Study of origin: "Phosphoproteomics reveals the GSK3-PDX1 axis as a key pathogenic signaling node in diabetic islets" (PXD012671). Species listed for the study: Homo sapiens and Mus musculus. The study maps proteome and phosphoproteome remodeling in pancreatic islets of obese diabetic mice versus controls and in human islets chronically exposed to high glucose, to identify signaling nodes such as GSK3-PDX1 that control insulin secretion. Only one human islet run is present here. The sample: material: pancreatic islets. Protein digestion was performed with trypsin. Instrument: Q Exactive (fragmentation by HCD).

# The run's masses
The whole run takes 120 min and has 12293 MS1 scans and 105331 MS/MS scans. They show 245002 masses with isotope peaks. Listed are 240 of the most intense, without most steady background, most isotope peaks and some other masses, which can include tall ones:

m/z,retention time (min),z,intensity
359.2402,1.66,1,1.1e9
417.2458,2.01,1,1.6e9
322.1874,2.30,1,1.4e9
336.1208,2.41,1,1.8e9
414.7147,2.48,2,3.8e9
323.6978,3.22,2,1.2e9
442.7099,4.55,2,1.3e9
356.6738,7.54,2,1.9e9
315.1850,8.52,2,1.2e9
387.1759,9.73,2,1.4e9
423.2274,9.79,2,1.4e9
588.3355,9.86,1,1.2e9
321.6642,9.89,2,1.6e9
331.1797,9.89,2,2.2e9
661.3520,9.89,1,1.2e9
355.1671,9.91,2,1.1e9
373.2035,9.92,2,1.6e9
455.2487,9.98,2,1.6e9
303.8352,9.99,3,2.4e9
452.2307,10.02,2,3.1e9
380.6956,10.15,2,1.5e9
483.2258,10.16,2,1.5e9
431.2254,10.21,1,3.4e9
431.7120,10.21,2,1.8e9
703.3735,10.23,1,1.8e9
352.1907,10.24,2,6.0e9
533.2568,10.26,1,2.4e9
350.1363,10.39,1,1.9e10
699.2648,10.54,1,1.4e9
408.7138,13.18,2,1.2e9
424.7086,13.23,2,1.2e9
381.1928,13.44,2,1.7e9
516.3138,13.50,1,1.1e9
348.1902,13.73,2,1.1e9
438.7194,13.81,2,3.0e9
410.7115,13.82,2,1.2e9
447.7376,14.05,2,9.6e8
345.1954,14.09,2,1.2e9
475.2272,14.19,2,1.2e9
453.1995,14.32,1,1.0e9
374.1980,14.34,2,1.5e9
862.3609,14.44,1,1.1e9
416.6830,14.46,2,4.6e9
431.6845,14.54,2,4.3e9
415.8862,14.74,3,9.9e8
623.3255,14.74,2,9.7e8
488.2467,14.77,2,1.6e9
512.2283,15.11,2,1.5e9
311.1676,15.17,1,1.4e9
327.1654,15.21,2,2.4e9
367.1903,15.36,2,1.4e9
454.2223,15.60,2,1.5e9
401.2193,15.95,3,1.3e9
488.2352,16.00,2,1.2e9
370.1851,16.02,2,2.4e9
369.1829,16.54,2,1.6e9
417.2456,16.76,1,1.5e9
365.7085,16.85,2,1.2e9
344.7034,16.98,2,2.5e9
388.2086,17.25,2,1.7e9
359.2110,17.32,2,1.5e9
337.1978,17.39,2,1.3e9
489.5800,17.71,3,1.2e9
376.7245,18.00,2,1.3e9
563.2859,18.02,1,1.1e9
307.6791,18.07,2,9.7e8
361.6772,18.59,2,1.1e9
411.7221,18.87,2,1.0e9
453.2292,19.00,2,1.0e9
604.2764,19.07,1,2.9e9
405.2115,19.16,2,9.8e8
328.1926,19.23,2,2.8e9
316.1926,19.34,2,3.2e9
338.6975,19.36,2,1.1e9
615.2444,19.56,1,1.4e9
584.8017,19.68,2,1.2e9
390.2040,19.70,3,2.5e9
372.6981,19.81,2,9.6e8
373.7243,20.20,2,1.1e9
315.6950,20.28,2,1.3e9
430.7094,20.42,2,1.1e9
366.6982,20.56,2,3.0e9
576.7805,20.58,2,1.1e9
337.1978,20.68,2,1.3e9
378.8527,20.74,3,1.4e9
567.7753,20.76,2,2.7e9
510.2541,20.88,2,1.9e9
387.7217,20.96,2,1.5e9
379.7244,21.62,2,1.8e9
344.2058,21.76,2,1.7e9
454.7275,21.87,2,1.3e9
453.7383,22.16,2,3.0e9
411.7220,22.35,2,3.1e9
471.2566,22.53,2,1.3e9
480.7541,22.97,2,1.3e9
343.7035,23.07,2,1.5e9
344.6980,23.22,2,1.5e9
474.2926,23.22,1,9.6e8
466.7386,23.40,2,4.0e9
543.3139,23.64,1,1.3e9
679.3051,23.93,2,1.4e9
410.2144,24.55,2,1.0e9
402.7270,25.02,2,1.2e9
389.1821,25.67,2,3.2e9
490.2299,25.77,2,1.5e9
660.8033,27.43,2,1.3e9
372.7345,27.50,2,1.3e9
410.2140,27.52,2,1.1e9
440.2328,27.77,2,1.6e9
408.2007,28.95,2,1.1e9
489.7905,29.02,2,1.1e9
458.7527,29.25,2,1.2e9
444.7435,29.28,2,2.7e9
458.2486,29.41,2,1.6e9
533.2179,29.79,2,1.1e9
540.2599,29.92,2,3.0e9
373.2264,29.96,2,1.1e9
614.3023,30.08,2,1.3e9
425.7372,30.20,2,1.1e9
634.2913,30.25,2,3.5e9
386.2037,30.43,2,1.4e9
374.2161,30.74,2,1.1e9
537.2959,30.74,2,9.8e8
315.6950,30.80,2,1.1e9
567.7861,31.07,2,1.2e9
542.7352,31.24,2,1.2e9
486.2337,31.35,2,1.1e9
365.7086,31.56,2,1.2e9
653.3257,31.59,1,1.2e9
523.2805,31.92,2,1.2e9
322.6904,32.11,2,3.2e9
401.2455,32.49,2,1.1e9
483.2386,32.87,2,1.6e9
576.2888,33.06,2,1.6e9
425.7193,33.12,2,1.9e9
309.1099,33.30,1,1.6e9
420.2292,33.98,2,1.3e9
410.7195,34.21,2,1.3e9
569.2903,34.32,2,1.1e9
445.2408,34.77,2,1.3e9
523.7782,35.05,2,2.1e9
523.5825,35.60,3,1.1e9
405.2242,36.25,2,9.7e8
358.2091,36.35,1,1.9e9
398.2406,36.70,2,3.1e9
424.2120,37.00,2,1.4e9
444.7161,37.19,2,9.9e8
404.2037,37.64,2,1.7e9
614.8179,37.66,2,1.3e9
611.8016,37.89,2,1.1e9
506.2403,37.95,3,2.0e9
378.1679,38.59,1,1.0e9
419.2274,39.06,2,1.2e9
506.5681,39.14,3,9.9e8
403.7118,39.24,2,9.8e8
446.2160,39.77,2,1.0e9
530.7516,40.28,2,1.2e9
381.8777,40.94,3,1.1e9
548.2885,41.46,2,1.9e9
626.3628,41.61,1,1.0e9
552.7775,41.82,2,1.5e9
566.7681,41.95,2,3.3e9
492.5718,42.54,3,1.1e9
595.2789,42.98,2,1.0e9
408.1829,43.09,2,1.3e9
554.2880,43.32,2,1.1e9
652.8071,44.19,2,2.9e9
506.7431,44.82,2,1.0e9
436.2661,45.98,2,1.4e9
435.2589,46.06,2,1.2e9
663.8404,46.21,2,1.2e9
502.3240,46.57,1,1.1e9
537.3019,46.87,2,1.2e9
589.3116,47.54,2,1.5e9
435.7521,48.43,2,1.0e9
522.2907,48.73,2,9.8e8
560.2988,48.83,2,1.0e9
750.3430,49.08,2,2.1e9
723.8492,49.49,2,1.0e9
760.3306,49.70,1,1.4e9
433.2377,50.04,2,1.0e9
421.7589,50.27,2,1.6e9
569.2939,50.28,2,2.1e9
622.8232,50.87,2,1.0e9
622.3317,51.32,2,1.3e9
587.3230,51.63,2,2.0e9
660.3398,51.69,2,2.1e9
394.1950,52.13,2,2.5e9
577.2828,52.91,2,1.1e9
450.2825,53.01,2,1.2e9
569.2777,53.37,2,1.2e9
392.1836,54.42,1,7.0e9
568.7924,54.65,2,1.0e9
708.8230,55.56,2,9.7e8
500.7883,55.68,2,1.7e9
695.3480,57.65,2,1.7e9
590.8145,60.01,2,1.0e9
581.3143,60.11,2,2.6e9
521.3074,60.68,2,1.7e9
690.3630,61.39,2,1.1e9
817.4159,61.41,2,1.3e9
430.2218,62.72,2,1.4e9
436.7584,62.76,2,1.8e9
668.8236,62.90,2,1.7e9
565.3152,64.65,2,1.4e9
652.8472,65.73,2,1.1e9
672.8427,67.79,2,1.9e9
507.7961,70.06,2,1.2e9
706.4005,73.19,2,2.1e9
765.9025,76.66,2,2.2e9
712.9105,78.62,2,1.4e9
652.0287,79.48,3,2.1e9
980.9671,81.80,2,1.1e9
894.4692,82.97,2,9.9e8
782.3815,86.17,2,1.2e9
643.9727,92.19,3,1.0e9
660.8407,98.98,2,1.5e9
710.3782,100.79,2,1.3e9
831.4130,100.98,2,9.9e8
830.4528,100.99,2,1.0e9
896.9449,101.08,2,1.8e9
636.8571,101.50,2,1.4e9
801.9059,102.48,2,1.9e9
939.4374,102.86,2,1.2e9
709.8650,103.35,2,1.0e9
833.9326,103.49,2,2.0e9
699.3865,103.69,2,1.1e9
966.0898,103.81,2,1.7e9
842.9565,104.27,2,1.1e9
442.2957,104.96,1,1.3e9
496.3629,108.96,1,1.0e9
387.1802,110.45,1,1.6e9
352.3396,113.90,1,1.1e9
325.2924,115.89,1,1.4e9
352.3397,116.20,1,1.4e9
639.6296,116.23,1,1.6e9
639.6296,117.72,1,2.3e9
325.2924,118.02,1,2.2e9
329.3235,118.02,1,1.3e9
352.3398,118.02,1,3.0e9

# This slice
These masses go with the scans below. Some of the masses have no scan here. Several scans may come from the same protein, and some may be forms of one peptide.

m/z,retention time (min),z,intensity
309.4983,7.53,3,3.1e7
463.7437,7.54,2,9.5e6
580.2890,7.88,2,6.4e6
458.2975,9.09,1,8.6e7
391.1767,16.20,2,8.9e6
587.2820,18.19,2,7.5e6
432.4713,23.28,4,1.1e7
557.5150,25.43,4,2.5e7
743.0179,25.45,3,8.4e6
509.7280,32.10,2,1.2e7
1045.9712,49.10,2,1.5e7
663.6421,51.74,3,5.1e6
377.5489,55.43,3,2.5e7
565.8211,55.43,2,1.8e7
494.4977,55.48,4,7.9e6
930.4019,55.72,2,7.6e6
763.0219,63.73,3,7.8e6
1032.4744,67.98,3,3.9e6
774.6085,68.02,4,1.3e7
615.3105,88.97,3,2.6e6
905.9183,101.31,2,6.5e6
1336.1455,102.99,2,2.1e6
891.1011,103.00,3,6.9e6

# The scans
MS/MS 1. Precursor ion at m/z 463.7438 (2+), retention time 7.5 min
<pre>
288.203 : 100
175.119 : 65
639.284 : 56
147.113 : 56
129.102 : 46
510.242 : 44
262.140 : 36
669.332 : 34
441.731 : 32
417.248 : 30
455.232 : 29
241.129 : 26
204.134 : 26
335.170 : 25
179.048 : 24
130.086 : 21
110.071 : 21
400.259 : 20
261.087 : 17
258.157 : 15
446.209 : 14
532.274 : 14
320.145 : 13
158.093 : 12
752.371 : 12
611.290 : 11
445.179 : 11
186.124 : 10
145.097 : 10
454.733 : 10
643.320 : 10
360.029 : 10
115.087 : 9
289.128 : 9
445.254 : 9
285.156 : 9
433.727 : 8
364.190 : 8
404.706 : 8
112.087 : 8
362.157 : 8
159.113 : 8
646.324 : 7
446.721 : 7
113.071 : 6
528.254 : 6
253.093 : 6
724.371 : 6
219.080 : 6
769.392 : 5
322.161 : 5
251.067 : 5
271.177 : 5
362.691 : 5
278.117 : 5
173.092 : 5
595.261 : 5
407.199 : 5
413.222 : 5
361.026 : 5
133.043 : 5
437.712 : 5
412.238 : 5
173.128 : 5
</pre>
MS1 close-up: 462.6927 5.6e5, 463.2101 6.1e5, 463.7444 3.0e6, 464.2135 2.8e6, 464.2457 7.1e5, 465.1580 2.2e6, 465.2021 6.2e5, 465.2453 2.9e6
Sequence: TRHDEIR (99%)
From: Pituitary tumor-transforming gene 1 protein-interacting protein (PTTG1IP, P53801)
What each peak is:
110.071 → H immonium
112.087 → R-NH3 immonium
158.093 → y1-NH3
175.119 → y1
241.129 → b2-NH3
253.093 → int. HD
258.157 → b2
271.177 → y2-NH3
288.203 → y2
320.145 → b5^2
335.170 → y5^2
404.706 → y6-NH3^2
413.222 → y6^2
417.248 → y3
454.733 → p-H2O^2
455.232 → p-NH3^2
510.242 → b4
532.274 → y4
611.290 → a5
639.284 → b5
669.332 → y5
724.371 → a6
752.371 → b6

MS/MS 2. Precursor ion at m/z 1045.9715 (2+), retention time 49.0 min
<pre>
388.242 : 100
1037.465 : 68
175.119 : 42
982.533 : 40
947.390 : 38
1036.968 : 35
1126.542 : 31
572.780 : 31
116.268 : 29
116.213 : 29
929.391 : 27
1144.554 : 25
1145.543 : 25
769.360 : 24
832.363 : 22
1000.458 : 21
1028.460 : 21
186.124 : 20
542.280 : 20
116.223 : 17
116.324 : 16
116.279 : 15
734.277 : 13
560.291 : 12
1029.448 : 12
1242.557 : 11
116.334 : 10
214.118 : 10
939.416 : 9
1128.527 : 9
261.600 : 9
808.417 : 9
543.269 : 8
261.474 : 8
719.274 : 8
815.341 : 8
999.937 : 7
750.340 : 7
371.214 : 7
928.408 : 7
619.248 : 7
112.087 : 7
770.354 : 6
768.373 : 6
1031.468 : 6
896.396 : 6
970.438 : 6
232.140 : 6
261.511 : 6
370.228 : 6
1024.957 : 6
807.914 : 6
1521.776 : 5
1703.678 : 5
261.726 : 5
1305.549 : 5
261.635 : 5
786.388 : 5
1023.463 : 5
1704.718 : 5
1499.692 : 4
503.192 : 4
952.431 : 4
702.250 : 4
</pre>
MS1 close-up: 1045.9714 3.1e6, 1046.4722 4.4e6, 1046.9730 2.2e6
Sequence: [Carbamidomethyl]-GVSGSC[Carbamidomethyl]NIDVVC[Carbamidomethyl]PEGDGRR (25%)
From: Protease 1 (P15636, Achromobacter lyticus), a common contaminant, if the peptide is right
What each peak is:
112.087 → R-NH3 immonium
175.119 → y1
186.124 → a2
214.118 → b2
370.228 → y3-H2O
371.214 → y3-NH3
388.242 → y3
503.192 → int. C[Carbamidomethyl]NID
542.280 → y5-H2O
543.269 → y5-NH3
560.291 → y5
572.780 → y10^2
702.250 → b7-NH3
719.274 → b7
768.373 → y7-H2O
769.360 → y7-NH3
786.388 → y7
815.341 → b8-NH3
832.363 → b8
928.408 → y8-H2O
939.416 → y17^2
947.390 → b9
1036.968 → p-H2O^2
1037.465 → p-NH3^2
1126.542 → y10-H2O
1144.554 → y10
1242.557 → y11-NH3
1305.549 → b12

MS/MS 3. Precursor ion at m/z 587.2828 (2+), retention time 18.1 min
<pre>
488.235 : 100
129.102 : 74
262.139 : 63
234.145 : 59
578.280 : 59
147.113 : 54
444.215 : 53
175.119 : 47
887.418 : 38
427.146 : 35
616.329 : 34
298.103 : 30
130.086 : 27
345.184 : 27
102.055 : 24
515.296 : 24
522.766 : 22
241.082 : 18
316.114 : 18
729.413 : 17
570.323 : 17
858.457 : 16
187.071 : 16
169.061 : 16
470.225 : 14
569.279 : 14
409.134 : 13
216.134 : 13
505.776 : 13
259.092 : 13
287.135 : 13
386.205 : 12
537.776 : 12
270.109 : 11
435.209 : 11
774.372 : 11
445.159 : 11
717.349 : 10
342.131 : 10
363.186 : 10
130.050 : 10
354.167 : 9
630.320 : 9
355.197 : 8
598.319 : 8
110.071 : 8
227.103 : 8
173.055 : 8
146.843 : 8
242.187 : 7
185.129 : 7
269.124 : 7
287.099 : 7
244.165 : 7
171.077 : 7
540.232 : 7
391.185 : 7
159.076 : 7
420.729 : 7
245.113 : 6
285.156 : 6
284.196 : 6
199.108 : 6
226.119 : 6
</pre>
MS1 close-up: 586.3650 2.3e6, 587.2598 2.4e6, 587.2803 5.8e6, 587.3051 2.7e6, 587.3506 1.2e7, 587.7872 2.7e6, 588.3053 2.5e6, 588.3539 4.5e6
Sequence: EGEELKPEDK (90%)
From: Neuroendocrine secretory protein 55 (GNAS, O95467)
What each peak is:
102.055 → a1
129.102 → y1-H2O
130.086 → y1-NH3
147.113 → y1
159.076 → a2
169.061 → b2-H2O
187.071 → b2
199.108 → int. PE-CO
227.103 → int. PE
241.082 → int. EE-H2O
242.187 → int. LK
245.113 → y2-NH3
259.092 → int. EE
262.139 → y2
298.103 → b3-H2O
316.114 → b3
342.131 → int. PED
355.197 → int. KPE
391.185 → y3
420.729 → y7-H2O^2
427.146 → b4-H2O
445.159 → b4
470.225 → y4-H2O
488.235 → y4
522.766 → y9^2
540.232 → b5-H2O
578.280 → p-H2O^2
598.319 → y5-H2O
616.329 → y5
729.413 → y6
858.457 → y7

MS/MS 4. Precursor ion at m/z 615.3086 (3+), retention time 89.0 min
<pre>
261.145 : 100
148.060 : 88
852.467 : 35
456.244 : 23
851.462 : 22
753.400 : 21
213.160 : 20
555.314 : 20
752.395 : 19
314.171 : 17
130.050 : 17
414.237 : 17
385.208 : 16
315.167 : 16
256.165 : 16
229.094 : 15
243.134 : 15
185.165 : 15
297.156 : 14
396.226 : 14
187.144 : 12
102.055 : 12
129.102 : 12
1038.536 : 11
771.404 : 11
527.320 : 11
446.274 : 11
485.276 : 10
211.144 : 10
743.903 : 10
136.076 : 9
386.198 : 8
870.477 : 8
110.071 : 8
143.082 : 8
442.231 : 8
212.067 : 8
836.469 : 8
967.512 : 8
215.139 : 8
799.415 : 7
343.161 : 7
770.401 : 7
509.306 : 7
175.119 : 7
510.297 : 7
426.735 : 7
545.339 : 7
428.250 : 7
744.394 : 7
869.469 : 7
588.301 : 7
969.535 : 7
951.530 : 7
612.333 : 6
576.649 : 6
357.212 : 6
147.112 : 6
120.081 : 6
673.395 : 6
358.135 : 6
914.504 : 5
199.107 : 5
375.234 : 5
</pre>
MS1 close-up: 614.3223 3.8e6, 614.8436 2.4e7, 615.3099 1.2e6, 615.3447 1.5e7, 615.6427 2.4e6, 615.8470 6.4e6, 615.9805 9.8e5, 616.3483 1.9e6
Sequence: NNEPLTHAMYNLASLR (90%)
From: ATP-dependent RNA helicase DHX30 (DHX30, Q7L2E3)
What each peak is:
102.055 → E immonium
110.071 → H immonium
136.076 → Y immonium
175.119 → y1
212.067 → b2-NH3
229.094 → b2
358.135 → b3
375.234 → y3
446.274 → y4
588.301 → y10^2
673.395 → y6
743.903 → y13^2
799.415 → y14-H2O^2
836.469 → y7
967.512 → y8
1038.536 → y9
Probably co-isolated: AALEAVGGTVVLE, 2+, precursor 614.84. Ions: b2 143.082, y1 148.060, b3 256.165, y2 261.145, b4 385.208, b5 456.244, b6 555.314, b7 612.333, b9 770.401, b10 869.469

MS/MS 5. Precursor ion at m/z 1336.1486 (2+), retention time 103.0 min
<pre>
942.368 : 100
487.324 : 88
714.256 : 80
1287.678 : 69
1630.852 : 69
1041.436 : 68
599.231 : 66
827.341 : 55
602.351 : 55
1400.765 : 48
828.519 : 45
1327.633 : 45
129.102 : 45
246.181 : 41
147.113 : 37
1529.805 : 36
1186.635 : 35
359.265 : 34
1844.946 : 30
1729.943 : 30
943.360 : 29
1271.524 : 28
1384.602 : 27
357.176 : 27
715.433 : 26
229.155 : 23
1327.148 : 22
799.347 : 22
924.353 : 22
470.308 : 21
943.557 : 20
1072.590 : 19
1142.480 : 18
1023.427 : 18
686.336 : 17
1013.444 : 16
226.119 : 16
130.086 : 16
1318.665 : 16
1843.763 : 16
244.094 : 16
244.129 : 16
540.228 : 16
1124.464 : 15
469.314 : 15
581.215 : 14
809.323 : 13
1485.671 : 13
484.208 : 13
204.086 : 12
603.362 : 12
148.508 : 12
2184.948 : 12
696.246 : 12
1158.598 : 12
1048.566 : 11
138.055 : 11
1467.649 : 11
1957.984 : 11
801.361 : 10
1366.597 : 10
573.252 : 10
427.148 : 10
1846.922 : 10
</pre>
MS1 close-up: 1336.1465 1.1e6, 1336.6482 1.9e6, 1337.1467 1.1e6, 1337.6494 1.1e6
Sequence: [Gln->pyro-Glu]-QEDKDDLDVTELTNEDLLDQLVK (99%)
From: Lamina-associated polypeptide 2, isoforms beta/gamma (TMPO, P42167)
What each peak is:
129.102 → y1-H2O
130.086 → y1-NH3
147.113 → y1
229.155 → y2-NH3
244.094 → int. NE
244.129 → int. DK
246.181 → y2
357.176 → int. LDQ
359.265 → y3
469.314 → y4-H2O
484.208 → b4
487.324 → y4
581.215 → b5-H2O
599.231 → b5
602.351 → y5
696.246 → b6-H2O
714.256 → b6
715.433 → y6
799.347 → a7
809.323 → b7-H2O
827.341 → b7
828.519 → y7
924.353 → b8-H2O
942.368 → b8
1013.444 → a9
1023.427 → b9-H2O
1041.436 → b9
1072.590 → y9
1124.464 → b10-H2O
1142.480 → b10
1158.598 → y20^2
1186.635 → y10
1271.524 → b11
1287.678 → y11
1327.148 → p-H2O^2
1327.633 → p-NH3^2
1366.597 → b12-H2O
1384.602 → b12
1400.765 → y12
1467.649 → b13-H2O
1485.671 → b13
1529.805 → y13
1630.852 → y14
1843.763 → b16
1844.946 → y16
2184.948 → b19

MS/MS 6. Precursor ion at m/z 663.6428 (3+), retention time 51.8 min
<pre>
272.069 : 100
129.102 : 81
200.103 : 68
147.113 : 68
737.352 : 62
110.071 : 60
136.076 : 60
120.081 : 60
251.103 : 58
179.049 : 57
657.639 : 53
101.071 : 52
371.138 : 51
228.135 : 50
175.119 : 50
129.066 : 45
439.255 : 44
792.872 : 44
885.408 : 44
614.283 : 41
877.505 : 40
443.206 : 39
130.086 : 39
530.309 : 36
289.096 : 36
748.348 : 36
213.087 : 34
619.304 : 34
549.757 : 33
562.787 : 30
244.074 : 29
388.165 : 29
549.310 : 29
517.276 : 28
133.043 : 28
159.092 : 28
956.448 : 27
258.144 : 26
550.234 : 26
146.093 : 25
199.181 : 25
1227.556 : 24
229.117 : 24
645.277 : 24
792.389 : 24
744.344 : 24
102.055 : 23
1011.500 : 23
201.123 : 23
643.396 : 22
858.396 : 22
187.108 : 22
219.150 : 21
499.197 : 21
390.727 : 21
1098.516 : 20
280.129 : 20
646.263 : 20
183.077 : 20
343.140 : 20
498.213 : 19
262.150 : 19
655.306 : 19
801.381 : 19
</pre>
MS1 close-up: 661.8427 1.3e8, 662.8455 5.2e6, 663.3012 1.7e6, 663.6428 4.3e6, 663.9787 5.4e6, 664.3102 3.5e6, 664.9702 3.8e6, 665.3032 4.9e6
Sequence: QC[Carbamidomethyl]VQFVEAAAHESEQQK (99%)
From: Myomegalin (PDE4DIP, Q5VU43)
What each peak is:
101.071 → a1
102.055 → E immonium
110.071 → H immonium
120.081 → F immonium
129.102 → y1-H2O
130.086 → y1-NH3
133.043 → C(cam) immonium
147.113 → y1
201.123 → int. VE-CO
228.135 → int. VQ
229.117 → int. VE
258.144 → y2-NH3
272.069 → b2-NH3
289.096 → b2
371.138 → b3-NH3
388.165 → b3
443.206 → y7^2
498.213 → b4-H2O
499.197 → b4-NH3
549.757 → y10^2
614.283 → y11^2
619.304 → y5
645.277 → b5-H2O
646.263 → b5-NH3
655.306 → y12-NH3^2
657.639 → p-H2O^3
737.352 → y13^2
744.344 → b6-H2O
748.348 → y6
792.872 → y14-NH3^2
801.381 → y14^2
885.408 → y7
956.448 → y8
1098.516 → y10
1227.556 → y11

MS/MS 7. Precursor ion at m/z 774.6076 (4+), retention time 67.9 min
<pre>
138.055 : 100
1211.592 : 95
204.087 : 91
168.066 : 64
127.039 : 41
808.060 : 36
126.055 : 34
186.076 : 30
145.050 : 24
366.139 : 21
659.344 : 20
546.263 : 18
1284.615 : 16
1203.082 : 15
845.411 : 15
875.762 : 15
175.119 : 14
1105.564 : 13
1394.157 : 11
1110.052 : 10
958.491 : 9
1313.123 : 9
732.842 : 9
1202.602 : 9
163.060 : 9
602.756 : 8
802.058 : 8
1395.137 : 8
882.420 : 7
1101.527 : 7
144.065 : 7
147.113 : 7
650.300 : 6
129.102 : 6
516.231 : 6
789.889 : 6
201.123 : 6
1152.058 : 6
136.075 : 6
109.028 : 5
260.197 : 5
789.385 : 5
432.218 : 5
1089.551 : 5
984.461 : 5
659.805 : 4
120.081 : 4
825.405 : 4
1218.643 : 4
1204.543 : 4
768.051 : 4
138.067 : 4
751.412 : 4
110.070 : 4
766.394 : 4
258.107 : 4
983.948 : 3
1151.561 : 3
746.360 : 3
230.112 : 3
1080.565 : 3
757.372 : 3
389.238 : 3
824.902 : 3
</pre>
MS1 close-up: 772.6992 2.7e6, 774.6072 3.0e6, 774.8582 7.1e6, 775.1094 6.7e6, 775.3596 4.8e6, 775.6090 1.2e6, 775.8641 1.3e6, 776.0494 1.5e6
Sequence: EDVYRN[Glycan:HexNAc2Hex2Fuc1]HSIFLADINQER (90%)
From: Palmitoyl-protein thioesterase 1 (PPT1, P50897)
What each peak is:
110.070 → H immonium
120.081 → F immonium
136.075 → Y immonium
138.055 → HexNAc fragment
144.065 → HexNAc fragment
168.066 → HexNAc-2H2O
175.119 → y1
186.076 → HexNAc-H2O
201.123 → int. SI
204.087 → HexNAc
230.112 → int. QE-CO
258.107 → int. QE
366.139 → HexHexNAc
432.218 → y3
546.263 → y4
659.344 → y5
808.060 → Y1^3
845.411 → y7
875.762 → Y2^3
958.491 → y8
1105.564 → y9
1110.052 → Y0^2
1211.592 → Y1^2
1218.643 → y10
1284.615 → Y1+Fuc^2
1313.123 → Y2^2
1394.157 → Y3^2

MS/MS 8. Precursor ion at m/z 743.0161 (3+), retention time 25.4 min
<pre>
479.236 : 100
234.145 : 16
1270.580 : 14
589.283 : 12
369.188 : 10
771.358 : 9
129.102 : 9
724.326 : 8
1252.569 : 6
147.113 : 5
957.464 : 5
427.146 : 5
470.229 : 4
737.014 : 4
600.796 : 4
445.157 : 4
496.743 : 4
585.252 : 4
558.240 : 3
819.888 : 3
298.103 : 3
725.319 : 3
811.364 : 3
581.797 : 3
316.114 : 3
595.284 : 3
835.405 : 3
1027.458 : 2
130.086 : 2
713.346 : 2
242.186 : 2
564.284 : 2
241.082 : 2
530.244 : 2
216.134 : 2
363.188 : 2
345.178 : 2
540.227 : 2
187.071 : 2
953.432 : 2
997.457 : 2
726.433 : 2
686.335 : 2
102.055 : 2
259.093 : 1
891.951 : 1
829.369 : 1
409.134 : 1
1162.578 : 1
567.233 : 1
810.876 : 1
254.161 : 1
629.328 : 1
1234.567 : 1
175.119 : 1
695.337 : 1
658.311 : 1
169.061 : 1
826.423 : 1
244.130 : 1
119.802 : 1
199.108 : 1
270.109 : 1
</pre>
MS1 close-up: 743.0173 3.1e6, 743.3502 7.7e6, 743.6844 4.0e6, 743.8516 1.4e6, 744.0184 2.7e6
Against scan 3, the neutral mass is about 1053.48 Da heavier. The peaks in common include that scan's b2, b3, b4 and y1.
Sequence: EGEELKPEDKDPRDPEESK (99%)
From: Neuroendocrine secretory protein 55 (GNAS, O95467)
What each peak is:
102.055 → a1
129.102 → y1-H2O
130.086 → y1-NH3
147.113 → y1
169.061 → b2-H2O
187.071 → b2
216.134 → y2-H2O
234.145 → y2
241.082 → int. EE-H2O
242.186 → int. LK
244.130 → int. DK
254.161 → int. PR
259.093 → int. EE
298.103 → b3-H2O
316.114 → b3
345.178 → y3-H2O
363.188 → y3
369.188 → int. DPR
427.146 → b4-H2O
445.157 → b4
470.229 → y8-H2O^2
479.236 → y8^2
530.244 → a5
540.227 → b5-H2O
558.240 → b5
585.252 → int. PEDKD
589.283 → y5
595.284 → int. PRDPE
600.796 → y10^2
658.311 → y11^2
686.335 → b6
724.326 → int. PRDPEE
737.014 → p-H2O^3
771.358 → y13^2
810.876 → b14-H2O^2
811.364 → b14-NH3^2
819.888 → b14^2
835.405 → y14^2
891.951 → y15^2
957.464 → y8
997.457 → b17^2
1027.458 → b9
1252.569 → b11-H2O
1270.580 → b11

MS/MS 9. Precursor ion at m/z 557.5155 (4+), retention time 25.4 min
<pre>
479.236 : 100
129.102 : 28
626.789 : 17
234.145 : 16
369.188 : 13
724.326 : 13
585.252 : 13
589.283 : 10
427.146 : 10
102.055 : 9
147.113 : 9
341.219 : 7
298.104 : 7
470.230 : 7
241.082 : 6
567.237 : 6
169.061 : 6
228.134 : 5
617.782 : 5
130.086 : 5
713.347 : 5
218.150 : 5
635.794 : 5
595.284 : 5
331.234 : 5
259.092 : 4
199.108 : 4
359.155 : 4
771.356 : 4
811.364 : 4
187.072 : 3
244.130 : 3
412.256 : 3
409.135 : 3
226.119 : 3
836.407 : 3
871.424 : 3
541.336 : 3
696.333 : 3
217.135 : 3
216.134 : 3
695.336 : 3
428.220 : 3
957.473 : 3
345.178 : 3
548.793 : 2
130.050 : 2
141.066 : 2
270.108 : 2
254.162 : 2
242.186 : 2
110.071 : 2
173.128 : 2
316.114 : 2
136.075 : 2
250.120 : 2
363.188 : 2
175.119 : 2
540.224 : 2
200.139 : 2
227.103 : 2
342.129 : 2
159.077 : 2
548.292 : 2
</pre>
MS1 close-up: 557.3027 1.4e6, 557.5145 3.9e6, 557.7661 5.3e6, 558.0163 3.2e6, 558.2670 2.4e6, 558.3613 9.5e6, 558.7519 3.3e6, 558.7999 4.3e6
Same neutral mass as scan 8, in a different charge state and at about the same time. Shared peaks include that scan's b3, y1, y2, y3, y5, y8, y8^2 and y13^2.
Sequence: EGEELKPEDKDPRDPEESK (90%)
From: Neuroendocrine secretory protein 55 (GNAS, O95467)
What each peak is:
102.055 → a1
129.102 → y1-H2O
130.086 → y1-NH3
147.113 → y1
159.077 → a2
169.061 → b2-H2O
187.072 → b2
199.108 → int. PE-CO
216.134 → y2-H2O
227.103 → int. PE
234.145 → y2
241.082 → int. EE-H2O
242.186 → int. LK
244.130 → int. DK
254.162 → int. PR
259.092 → int. EE
298.104 → b3-H2O
316.114 → b3
342.129 → int. PED
345.178 → y3-H2O
359.155 → int. DKD
363.188 → y3
369.188 → int. DPR
427.146 → b4-H2O
470.230 → y8-H2O^2
479.236 → y8^2
585.252 → int. PEDKD
589.283 → y5
595.284 → int. PRDPE
626.789 → b11-H2O^2
635.794 → b11^2
724.326 → int. PRDPEE
771.356 → y13^2
811.364 → b14-NH3^2
957.473 → y8

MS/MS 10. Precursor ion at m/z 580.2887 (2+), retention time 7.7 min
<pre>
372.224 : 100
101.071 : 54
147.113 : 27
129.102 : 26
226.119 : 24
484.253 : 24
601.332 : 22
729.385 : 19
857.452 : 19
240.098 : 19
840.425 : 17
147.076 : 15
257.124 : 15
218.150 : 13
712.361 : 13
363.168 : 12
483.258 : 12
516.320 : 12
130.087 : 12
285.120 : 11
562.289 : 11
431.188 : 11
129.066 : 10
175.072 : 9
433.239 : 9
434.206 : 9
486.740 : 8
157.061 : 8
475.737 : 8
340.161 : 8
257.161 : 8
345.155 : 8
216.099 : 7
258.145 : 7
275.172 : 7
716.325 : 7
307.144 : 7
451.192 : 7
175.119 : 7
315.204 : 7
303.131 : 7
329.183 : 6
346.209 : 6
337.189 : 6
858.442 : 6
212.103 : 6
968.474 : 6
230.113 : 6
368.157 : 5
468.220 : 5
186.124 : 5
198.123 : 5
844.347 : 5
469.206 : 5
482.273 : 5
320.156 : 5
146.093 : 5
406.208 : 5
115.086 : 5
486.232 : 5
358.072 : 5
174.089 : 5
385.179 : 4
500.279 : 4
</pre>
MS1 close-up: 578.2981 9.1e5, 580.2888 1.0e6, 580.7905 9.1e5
Sequence: SSQQQTQPQK (99%)
From: Cell division cycle and apoptosis regulator protein 1 (CCAR1, Q8IX12)
What each peak is:
101.071 → Q immonium
129.102 → y1-H2O
130.087 → y1-NH3
147.076 → a2
147.113 → y1
157.061 → b2-H2O
175.072 → b2
198.123 → int. QP-CO
212.103 → int. QT-H2O
216.099 → int. SQ
226.119 → int. QP
230.113 → int. QT
257.124 → int. QQ
257.161 → y2-H2O
258.145 → y2-NH3
275.172 → y2
285.120 → b3-H2O
303.131 → b3
372.224 → y3
431.188 → b4
482.273 → y4-H2O
483.258 → y4-NH3
484.253 → y8-H2O^2
486.232 → int. QQQT
500.279 → y4
601.332 → y5
712.361 → y6-NH3
729.385 → y6
840.425 → y7-NH3
857.452 → y7
968.474 → y8-NH3

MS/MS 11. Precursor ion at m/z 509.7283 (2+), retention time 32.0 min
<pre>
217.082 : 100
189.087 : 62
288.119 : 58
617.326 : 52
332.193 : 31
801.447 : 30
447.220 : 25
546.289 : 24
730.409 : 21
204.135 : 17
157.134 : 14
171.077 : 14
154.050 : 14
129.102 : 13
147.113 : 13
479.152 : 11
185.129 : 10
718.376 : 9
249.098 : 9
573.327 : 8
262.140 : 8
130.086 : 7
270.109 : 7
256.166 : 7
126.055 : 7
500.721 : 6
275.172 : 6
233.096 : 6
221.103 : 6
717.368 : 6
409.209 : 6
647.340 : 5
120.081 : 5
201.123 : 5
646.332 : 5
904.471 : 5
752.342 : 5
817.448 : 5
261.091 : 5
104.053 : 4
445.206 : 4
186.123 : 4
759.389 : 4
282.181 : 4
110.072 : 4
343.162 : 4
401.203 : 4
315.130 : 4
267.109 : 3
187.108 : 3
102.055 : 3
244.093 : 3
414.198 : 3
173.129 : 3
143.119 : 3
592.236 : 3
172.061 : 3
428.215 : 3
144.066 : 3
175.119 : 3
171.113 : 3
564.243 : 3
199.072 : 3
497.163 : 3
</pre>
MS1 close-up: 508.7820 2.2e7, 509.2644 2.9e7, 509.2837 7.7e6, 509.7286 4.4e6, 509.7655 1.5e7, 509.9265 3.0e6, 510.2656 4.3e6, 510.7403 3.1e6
Sequence: EHDDIFDK (90%)
From: Dynamin-like GTPase OPA1, mitochondrial (OPA1, O60313)
What each peak is:
102.055 → a1
110.072 → H immonium
120.081 → F immonium
129.102 → y1-H2O
130.086 → y1-NH3
147.113 → y1
249.098 → b2-H2O
262.140 → y2
267.109 → b2
409.209 → y3
445.206 → y7^2
479.152 → b4-H2O
497.163 → b4
500.721 → p-H2O^2
592.236 → b5-H2O
752.342 → y6

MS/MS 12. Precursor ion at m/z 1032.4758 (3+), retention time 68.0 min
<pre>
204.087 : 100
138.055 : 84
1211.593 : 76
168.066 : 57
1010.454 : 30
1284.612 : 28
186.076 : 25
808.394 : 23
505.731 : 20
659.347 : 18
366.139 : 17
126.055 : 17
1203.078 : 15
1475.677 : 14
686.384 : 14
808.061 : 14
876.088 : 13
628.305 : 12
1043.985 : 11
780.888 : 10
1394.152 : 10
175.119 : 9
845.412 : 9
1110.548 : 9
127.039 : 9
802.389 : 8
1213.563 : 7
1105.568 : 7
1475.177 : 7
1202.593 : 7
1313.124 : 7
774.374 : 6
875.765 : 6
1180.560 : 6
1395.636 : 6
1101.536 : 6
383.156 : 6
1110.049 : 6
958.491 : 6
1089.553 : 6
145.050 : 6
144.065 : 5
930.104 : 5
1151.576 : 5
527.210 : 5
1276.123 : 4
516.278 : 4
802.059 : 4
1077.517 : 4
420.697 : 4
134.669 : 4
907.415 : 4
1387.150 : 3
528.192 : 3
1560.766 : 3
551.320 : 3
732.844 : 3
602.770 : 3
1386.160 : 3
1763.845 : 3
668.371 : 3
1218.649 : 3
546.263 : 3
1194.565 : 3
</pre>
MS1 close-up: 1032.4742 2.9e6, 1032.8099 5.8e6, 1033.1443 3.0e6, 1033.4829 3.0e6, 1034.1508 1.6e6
Sequence: EDVYRN[Glycan:HexNAc2Hex2Fuc1]HSIFLADINQER (90%)
From: Palmitoyl-protein thioesterase 1 (PPT1, P50897)
What each peak is:
138.055 → HexNAc fragment
144.065 → HexNAc fragment
168.066 → HexNAc-2H2O
175.119 → y1
186.076 → HexNAc-H2O
204.087 → HexNAc
366.139 → HexHexNAc
528.192 → Hex2HexNAc
546.263 → y4
659.347 → y5
774.374 → y6
808.061 → Y1^3
808.394 → Y1^3 iso1
845.412 → y7
958.491 → y8
1105.568 → y9
1110.049 → Y0^2
1110.548 → Y0^2 iso1
1211.593 → Y1^2
1218.649 → y10
1284.612 → Y1+Fuc^2
1313.124 → Y2^2
1386.160 → Y2+Fuc^2
1394.152 → Y3^2
1475.177 → Y4^2
1475.677 → Y4^2 iso1

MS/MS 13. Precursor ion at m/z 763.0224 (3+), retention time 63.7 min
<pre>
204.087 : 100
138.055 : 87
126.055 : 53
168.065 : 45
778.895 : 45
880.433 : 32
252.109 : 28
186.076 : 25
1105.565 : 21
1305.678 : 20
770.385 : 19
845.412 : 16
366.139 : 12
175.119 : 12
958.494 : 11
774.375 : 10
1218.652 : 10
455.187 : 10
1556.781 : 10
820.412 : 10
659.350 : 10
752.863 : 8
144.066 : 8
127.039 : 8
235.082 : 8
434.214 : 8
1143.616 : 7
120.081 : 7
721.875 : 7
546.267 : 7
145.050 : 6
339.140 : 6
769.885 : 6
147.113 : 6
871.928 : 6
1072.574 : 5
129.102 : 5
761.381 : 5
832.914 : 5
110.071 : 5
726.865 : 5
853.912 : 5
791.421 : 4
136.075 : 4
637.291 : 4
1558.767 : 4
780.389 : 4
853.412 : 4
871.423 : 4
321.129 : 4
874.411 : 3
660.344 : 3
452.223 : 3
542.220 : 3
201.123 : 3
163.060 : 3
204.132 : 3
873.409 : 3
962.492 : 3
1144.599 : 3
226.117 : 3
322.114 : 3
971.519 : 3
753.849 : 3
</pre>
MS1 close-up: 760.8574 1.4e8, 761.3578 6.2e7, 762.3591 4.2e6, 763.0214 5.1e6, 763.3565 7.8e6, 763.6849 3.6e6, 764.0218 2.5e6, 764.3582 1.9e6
Sequence: unknown

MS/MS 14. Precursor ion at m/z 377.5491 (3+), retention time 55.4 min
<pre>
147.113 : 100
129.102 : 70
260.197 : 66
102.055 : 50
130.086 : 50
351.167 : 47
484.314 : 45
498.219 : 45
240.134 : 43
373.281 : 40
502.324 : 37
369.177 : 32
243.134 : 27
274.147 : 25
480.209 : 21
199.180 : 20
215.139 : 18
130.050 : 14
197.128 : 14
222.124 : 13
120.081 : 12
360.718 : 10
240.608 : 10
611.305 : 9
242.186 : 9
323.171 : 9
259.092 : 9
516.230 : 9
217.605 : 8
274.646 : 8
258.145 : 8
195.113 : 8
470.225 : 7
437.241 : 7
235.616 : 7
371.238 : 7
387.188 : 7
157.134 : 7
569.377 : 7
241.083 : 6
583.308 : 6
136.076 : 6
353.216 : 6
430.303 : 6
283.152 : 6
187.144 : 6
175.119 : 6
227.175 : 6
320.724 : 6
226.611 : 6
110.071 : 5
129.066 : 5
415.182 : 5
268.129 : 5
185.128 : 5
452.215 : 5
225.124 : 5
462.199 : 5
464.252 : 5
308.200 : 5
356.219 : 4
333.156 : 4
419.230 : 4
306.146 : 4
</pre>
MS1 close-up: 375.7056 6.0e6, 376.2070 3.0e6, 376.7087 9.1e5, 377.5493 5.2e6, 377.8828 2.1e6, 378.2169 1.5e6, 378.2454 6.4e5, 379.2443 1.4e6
Sequence: EKEELELLK (99%)
From: Mitochondrial proton/calcium exchanger protein (LETM1, O95202)
What each peak is:
102.055 → a1
129.102 → y1-H2O
130.086 → y1-NH3
147.113 → y1
187.144 → y3^2
199.180 → int. LL-CO
215.139 → int. EL-CO
225.124 → int. EL-H2O
227.175 → int. LL
240.134 → b2-H2O
241.083 → int. EE-H2O
242.186 → y2-H2O
243.134 → int. EL
258.145 → b2
259.092 → int. EE
260.197 → y2
356.219 → int. LEL
369.177 → b3-H2O
373.281 → y3
387.188 → b3
484.314 → y4-H2O
498.219 → b4-H2O
502.324 → y4
516.230 → b4
611.305 → b5-H2O

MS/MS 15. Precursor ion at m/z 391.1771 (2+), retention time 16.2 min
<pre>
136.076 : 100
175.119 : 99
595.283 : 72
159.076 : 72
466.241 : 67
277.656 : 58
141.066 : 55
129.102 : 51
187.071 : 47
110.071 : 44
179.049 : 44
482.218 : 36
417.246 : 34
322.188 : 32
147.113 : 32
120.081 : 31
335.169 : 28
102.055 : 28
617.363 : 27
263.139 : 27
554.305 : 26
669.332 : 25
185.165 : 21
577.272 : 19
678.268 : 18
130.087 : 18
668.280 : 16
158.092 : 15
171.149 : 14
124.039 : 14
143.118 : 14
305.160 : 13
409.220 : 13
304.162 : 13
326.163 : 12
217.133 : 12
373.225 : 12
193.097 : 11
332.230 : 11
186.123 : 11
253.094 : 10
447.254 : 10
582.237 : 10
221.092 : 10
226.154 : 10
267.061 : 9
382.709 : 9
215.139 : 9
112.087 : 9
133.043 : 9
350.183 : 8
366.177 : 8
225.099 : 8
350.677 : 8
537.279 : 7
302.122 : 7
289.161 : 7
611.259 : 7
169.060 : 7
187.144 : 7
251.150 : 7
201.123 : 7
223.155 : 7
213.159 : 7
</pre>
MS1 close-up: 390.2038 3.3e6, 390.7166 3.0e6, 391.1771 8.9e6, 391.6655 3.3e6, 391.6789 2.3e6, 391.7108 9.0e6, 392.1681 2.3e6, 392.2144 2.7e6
Sequence: GEEGSFR (98%)
From: Unconventional myosin-XVIIIa (MYO18A, Q92614)
What each peak is:
102.055 → E immonium
112.087 → R-NH3 immonium
120.081 → F immonium
158.092 → y1-NH3
159.076 → a2
169.060 → b2-H2O
175.119 → y1
187.071 → b2
305.160 → y2-NH3
322.188 → y2
409.220 → y3
466.241 → y4
577.272 → y5-H2O
595.283 → y5

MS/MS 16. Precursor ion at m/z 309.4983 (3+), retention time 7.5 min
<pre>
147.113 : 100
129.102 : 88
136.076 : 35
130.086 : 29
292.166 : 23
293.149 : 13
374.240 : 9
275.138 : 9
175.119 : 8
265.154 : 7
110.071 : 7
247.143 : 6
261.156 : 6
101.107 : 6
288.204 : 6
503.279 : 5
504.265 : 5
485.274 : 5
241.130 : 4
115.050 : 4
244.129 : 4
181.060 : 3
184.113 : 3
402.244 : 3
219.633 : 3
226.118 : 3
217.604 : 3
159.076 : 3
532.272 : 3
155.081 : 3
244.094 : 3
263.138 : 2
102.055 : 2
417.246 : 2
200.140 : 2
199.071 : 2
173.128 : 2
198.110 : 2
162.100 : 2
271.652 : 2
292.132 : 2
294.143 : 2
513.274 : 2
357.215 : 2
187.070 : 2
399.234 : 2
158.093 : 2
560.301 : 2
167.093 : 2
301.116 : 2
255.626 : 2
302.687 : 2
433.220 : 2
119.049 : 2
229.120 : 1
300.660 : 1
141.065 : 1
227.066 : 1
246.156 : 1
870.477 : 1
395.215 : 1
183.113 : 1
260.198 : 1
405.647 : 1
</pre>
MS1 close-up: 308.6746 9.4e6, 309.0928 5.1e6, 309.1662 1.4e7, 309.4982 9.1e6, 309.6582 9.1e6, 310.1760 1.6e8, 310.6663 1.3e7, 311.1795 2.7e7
Same neutral mass as scan 1, at another charge and at about the same time. Shared peaks include scan 1's y1, y2, y3 and y4.
Sequence: TRHDEIR (90%)
From: Pituitary tumor-transforming gene 1 protein-interacting protein (PTTG1IP, P53801)
What each peak is:
102.055 → E immonium
110.071 → H immonium
158.093 → y1-NH3
175.119 → y1
198.110 → b3^2
241.130 → b2-NH3
255.626 → b4^2
288.204 → y2
395.215 → b3
399.234 → y3-H2O
417.246 → y3
532.272 → y4

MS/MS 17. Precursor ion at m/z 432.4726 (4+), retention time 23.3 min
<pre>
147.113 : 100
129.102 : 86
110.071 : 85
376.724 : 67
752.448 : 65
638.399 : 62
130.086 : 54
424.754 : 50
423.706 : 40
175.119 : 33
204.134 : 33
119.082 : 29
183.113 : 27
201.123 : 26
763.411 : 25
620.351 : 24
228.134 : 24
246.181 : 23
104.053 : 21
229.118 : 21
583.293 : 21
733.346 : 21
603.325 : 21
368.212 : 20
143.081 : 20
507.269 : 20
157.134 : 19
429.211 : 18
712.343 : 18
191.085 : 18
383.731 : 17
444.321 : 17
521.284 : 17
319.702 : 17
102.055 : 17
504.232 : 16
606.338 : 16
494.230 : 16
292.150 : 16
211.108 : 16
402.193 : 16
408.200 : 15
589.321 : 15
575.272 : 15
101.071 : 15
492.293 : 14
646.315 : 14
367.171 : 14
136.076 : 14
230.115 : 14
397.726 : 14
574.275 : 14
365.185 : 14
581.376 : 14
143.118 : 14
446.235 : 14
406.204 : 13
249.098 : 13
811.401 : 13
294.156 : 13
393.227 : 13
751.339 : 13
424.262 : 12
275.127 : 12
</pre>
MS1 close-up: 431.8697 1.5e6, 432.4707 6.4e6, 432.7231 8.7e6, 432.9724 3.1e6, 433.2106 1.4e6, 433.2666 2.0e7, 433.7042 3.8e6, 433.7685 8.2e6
Sequence: TQHHVEALVEHQNGK (99%)
From: Large ribosomal subunit protein uL18m (MRPL18, Q9H0U6)
What each peak is:
101.071 → Q immonium
102.055 → E immonium
110.071 → H immonium
129.102 → y1-H2O
130.086 → y1-NH3
147.113 → y1
204.134 → y2
230.115 → b2
292.150 → y5^2
367.171 → b3
402.193 → b7^2
406.204 → y7^2
429.211 → y4-NH3
446.235 → y4
504.232 → b4
583.293 → y5
603.325 → y11-H2O^2
712.343 → y6
811.401 → y7
Probably co-isolated: LNGHVVVK, 2+, precursor 433.27. Ions: b2 228.134, y2 246.181, y4 444.321, b5 521.284, y5 581.376, b6 620.351, y6 638.399

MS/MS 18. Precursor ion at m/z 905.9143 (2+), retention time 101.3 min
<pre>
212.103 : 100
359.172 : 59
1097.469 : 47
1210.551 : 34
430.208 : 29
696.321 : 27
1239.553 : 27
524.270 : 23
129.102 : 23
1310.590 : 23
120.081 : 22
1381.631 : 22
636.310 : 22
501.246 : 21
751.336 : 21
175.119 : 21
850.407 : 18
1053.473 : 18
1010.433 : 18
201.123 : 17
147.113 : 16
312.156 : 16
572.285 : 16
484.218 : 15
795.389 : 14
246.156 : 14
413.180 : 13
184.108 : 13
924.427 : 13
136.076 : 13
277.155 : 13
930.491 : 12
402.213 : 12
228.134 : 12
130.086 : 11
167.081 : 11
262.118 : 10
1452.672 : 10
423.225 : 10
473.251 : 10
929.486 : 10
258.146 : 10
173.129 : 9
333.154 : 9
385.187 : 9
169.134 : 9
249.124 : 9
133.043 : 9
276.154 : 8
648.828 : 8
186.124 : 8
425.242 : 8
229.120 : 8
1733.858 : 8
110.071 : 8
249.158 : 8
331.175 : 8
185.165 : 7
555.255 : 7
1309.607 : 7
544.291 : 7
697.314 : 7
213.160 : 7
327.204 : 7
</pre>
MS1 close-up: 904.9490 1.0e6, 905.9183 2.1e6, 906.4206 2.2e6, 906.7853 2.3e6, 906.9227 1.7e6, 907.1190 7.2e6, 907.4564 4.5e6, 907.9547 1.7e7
Sequence: PNFAAAWEEVGDTFEK (99%)
From: Coatomer subunit gamma-2 (COPG2, Q9UBF2)
What each peak is:
120.081 → F immonium
129.102 → y1-H2O
130.086 → y1-NH3
147.113 → y1
184.108 → a2
201.123 → int. EV-CO
212.103 → b2
229.120 → int. EV
249.124 → int. TF
258.146 → y2-H2O
262.118 → int. NF
276.154 → y2
331.175 → a3
333.154 → int. NFA
359.172 → b3
402.213 → a4
413.180 → b4-NH3
423.225 → y3
430.208 → b4
473.251 → a5
484.218 → b5-NH3
501.246 → b5
524.270 → y4
544.291 → a6
555.255 → b6-NH3
572.285 → b6
696.321 → y6
795.389 → y7
924.427 → y8
1053.473 → y9
1239.553 → y10
1310.590 → y11
1381.631 → y12
1452.672 → y13

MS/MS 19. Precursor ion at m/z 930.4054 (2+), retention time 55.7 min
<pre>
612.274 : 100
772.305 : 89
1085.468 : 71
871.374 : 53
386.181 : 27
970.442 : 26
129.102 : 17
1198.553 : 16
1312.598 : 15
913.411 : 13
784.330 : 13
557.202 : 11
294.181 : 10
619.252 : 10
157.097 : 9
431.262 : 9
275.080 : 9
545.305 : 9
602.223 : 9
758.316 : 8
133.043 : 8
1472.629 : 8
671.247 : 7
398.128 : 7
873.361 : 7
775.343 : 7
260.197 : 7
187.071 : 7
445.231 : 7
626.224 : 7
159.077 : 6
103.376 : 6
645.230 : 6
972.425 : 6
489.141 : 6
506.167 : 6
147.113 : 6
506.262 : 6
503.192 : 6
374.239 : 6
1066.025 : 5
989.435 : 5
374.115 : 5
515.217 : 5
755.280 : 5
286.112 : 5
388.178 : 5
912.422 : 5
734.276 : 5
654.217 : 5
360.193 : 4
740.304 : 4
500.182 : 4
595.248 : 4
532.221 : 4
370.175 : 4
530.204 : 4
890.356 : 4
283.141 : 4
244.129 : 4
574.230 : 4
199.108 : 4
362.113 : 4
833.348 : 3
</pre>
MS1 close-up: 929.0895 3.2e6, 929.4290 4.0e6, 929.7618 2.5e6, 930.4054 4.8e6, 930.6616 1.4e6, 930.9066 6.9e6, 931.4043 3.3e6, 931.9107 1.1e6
Sequence: GVSGSC[Carbamidomethyl]NIDVVC[Carbamidomethyl]PEGD[Dehydrated]GR (85%)
From: Protease 1 (P15636, Achromobacter lyticus), a common contaminant
What each peak is:
129.102 → a2
133.043 → C(cam) immonium
157.097 → b2
159.077 → int. EG-CO
187.071 → int. EG
244.129 → b3
275.080 → int. C[Carbamidomethyl]N
283.141 → b4-H2O
362.113 → int. SC[Carbamidomethyl]N
370.175 → b5-H2O
386.181 → y4
388.178 → b5
503.192 → int. C[Carbamidomethyl]NID
515.217 → y5
530.204 → b6-H2O
595.248 → y6-NH3
612.274 → y6
645.230 → b7-NH3
755.280 → y7-NH3
758.316 → b8-NH3
772.305 → y7
775.343 → b8
871.374 → y8
970.442 → y9
989.435 → b10
1085.468 → y10
1198.553 → y11
1312.598 → y12
1472.629 → y13

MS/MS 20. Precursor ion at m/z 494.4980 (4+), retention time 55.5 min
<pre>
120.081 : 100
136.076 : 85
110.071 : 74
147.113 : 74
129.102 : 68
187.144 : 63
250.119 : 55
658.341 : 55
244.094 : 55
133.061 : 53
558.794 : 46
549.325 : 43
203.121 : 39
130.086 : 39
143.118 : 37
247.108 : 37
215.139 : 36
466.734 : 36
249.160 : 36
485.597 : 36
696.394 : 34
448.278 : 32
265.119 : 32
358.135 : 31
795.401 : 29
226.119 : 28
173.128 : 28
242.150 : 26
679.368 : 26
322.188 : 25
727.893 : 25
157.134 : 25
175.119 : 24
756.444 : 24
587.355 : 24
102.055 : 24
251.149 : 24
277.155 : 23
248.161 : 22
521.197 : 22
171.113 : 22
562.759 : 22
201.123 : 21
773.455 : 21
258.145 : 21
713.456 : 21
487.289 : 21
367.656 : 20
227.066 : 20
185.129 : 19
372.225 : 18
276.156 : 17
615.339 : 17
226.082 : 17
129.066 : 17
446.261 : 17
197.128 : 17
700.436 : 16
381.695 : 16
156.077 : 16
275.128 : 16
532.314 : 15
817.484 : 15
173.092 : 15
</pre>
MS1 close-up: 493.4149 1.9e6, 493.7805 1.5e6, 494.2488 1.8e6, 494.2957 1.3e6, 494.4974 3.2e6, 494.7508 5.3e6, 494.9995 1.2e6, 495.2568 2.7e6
Sequence: DQNYPGAIAIHHPN[Deamidated]VAEK (95%)
From: Protease 1 (P15636, Achromobacter lyticus), a common contaminant
What each peak is:
102.055 → E immonium
110.071 → H immonium
129.102 → y1-H2O
130.086 → y1-NH3
136.076 → Y immonium
147.113 → y1
226.082 → b2-H2O
226.119 → int. PGA
227.066 → b2-NH3
242.150 → int. GAI
244.094 → b2
258.145 → y2-H2O
276.156 → y2
322.188 → int. AIH
358.135 → b3
446.261 → y4
466.734 → y8^2
485.597 → y14^3
521.197 → b4
558.794 → y10^2
615.339 → y11^2
658.341 → y6
679.368 → y13^2
727.893 → y14^2
795.401 → y7

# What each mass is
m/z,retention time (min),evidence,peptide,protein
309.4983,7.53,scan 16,TRHDEIR,PTTG1IP
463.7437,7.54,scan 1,TRHDEIR,PTTG1IP
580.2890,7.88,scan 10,SSQQQTQPQK,CCAR1
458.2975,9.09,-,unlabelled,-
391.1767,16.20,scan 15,GEEGSFR,MYO18A
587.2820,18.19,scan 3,EGEELKPEDK,GNAS
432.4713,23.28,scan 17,TQHHVEALVEHQNGK,MRPL18
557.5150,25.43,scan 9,EGEELKPEDKDPRDPEESK,GNAS
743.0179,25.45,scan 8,EGEELKPEDKDPRDPEESK,GNAS
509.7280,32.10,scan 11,EHDDIFDK,OPA1
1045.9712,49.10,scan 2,[Carbamidomethyl]-GVSGSC[Carbamidomethyl]NIDVVC[Carbamidomethyl]PEGDGRR (only a guess),"Protease 1 (P15636) of Achromobacter lyticus, a contaminant, if the peptide is right"
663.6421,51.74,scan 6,QC[Carbamidomethyl]VQFVEAAAHESEQQK,PDE4DIP
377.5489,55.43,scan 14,EKEELELLK,LETM1
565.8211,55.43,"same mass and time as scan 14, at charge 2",EKEELELLK,LETM1
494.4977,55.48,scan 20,DQNYPGAIAIHHPN[Deamidated]VAEK,"Protease 1 (P15636) of Achromobacter lyticus, a contaminant"
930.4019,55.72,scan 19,GVSGSC[Carbamidomethyl]NIDVVC[Carbamidomethyl]PEGD[Dehydrated]GR,"Protease 1 (P15636) of Achromobacter lyticus, a contaminant"
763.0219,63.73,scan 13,unlabelled,-
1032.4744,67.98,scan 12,EDVYRN[Glycan:HexNAc2Hex2Fuc1]HSIFLADINQER,PPT1
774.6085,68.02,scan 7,EDVYRN[Glycan:HexNAc2Hex2Fuc1]HSIFLADINQER,PPT1
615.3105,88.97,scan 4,NNEPLTHAMYNLASLR,DHX30
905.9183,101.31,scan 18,PNFAAAWEEVGDTFEK,COPG2
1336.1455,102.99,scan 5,[Gln->pyro-Glu]-QEDKDDLDVTELTNEDLLDQLVK,TMPO
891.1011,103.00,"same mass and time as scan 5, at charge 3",[Gln->pyro-Glu]-QEDKDDLDVTELTNEDLLDQLVK,TMPO

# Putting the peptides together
- Scans 3, 8 and 9: 2 peptides of Neuroendocrine secretory protein 55 (GNAS, O95467). These scans cover residues 190-208 of its 245 residues.
- Scans 19 and 20: 2 peptides of Protease 1 (P15636, Achromobacter lyticus), a common contaminant. These scans cover residues 206-223 and 343-360 of its 653 residues. Scan 2 may belong here too.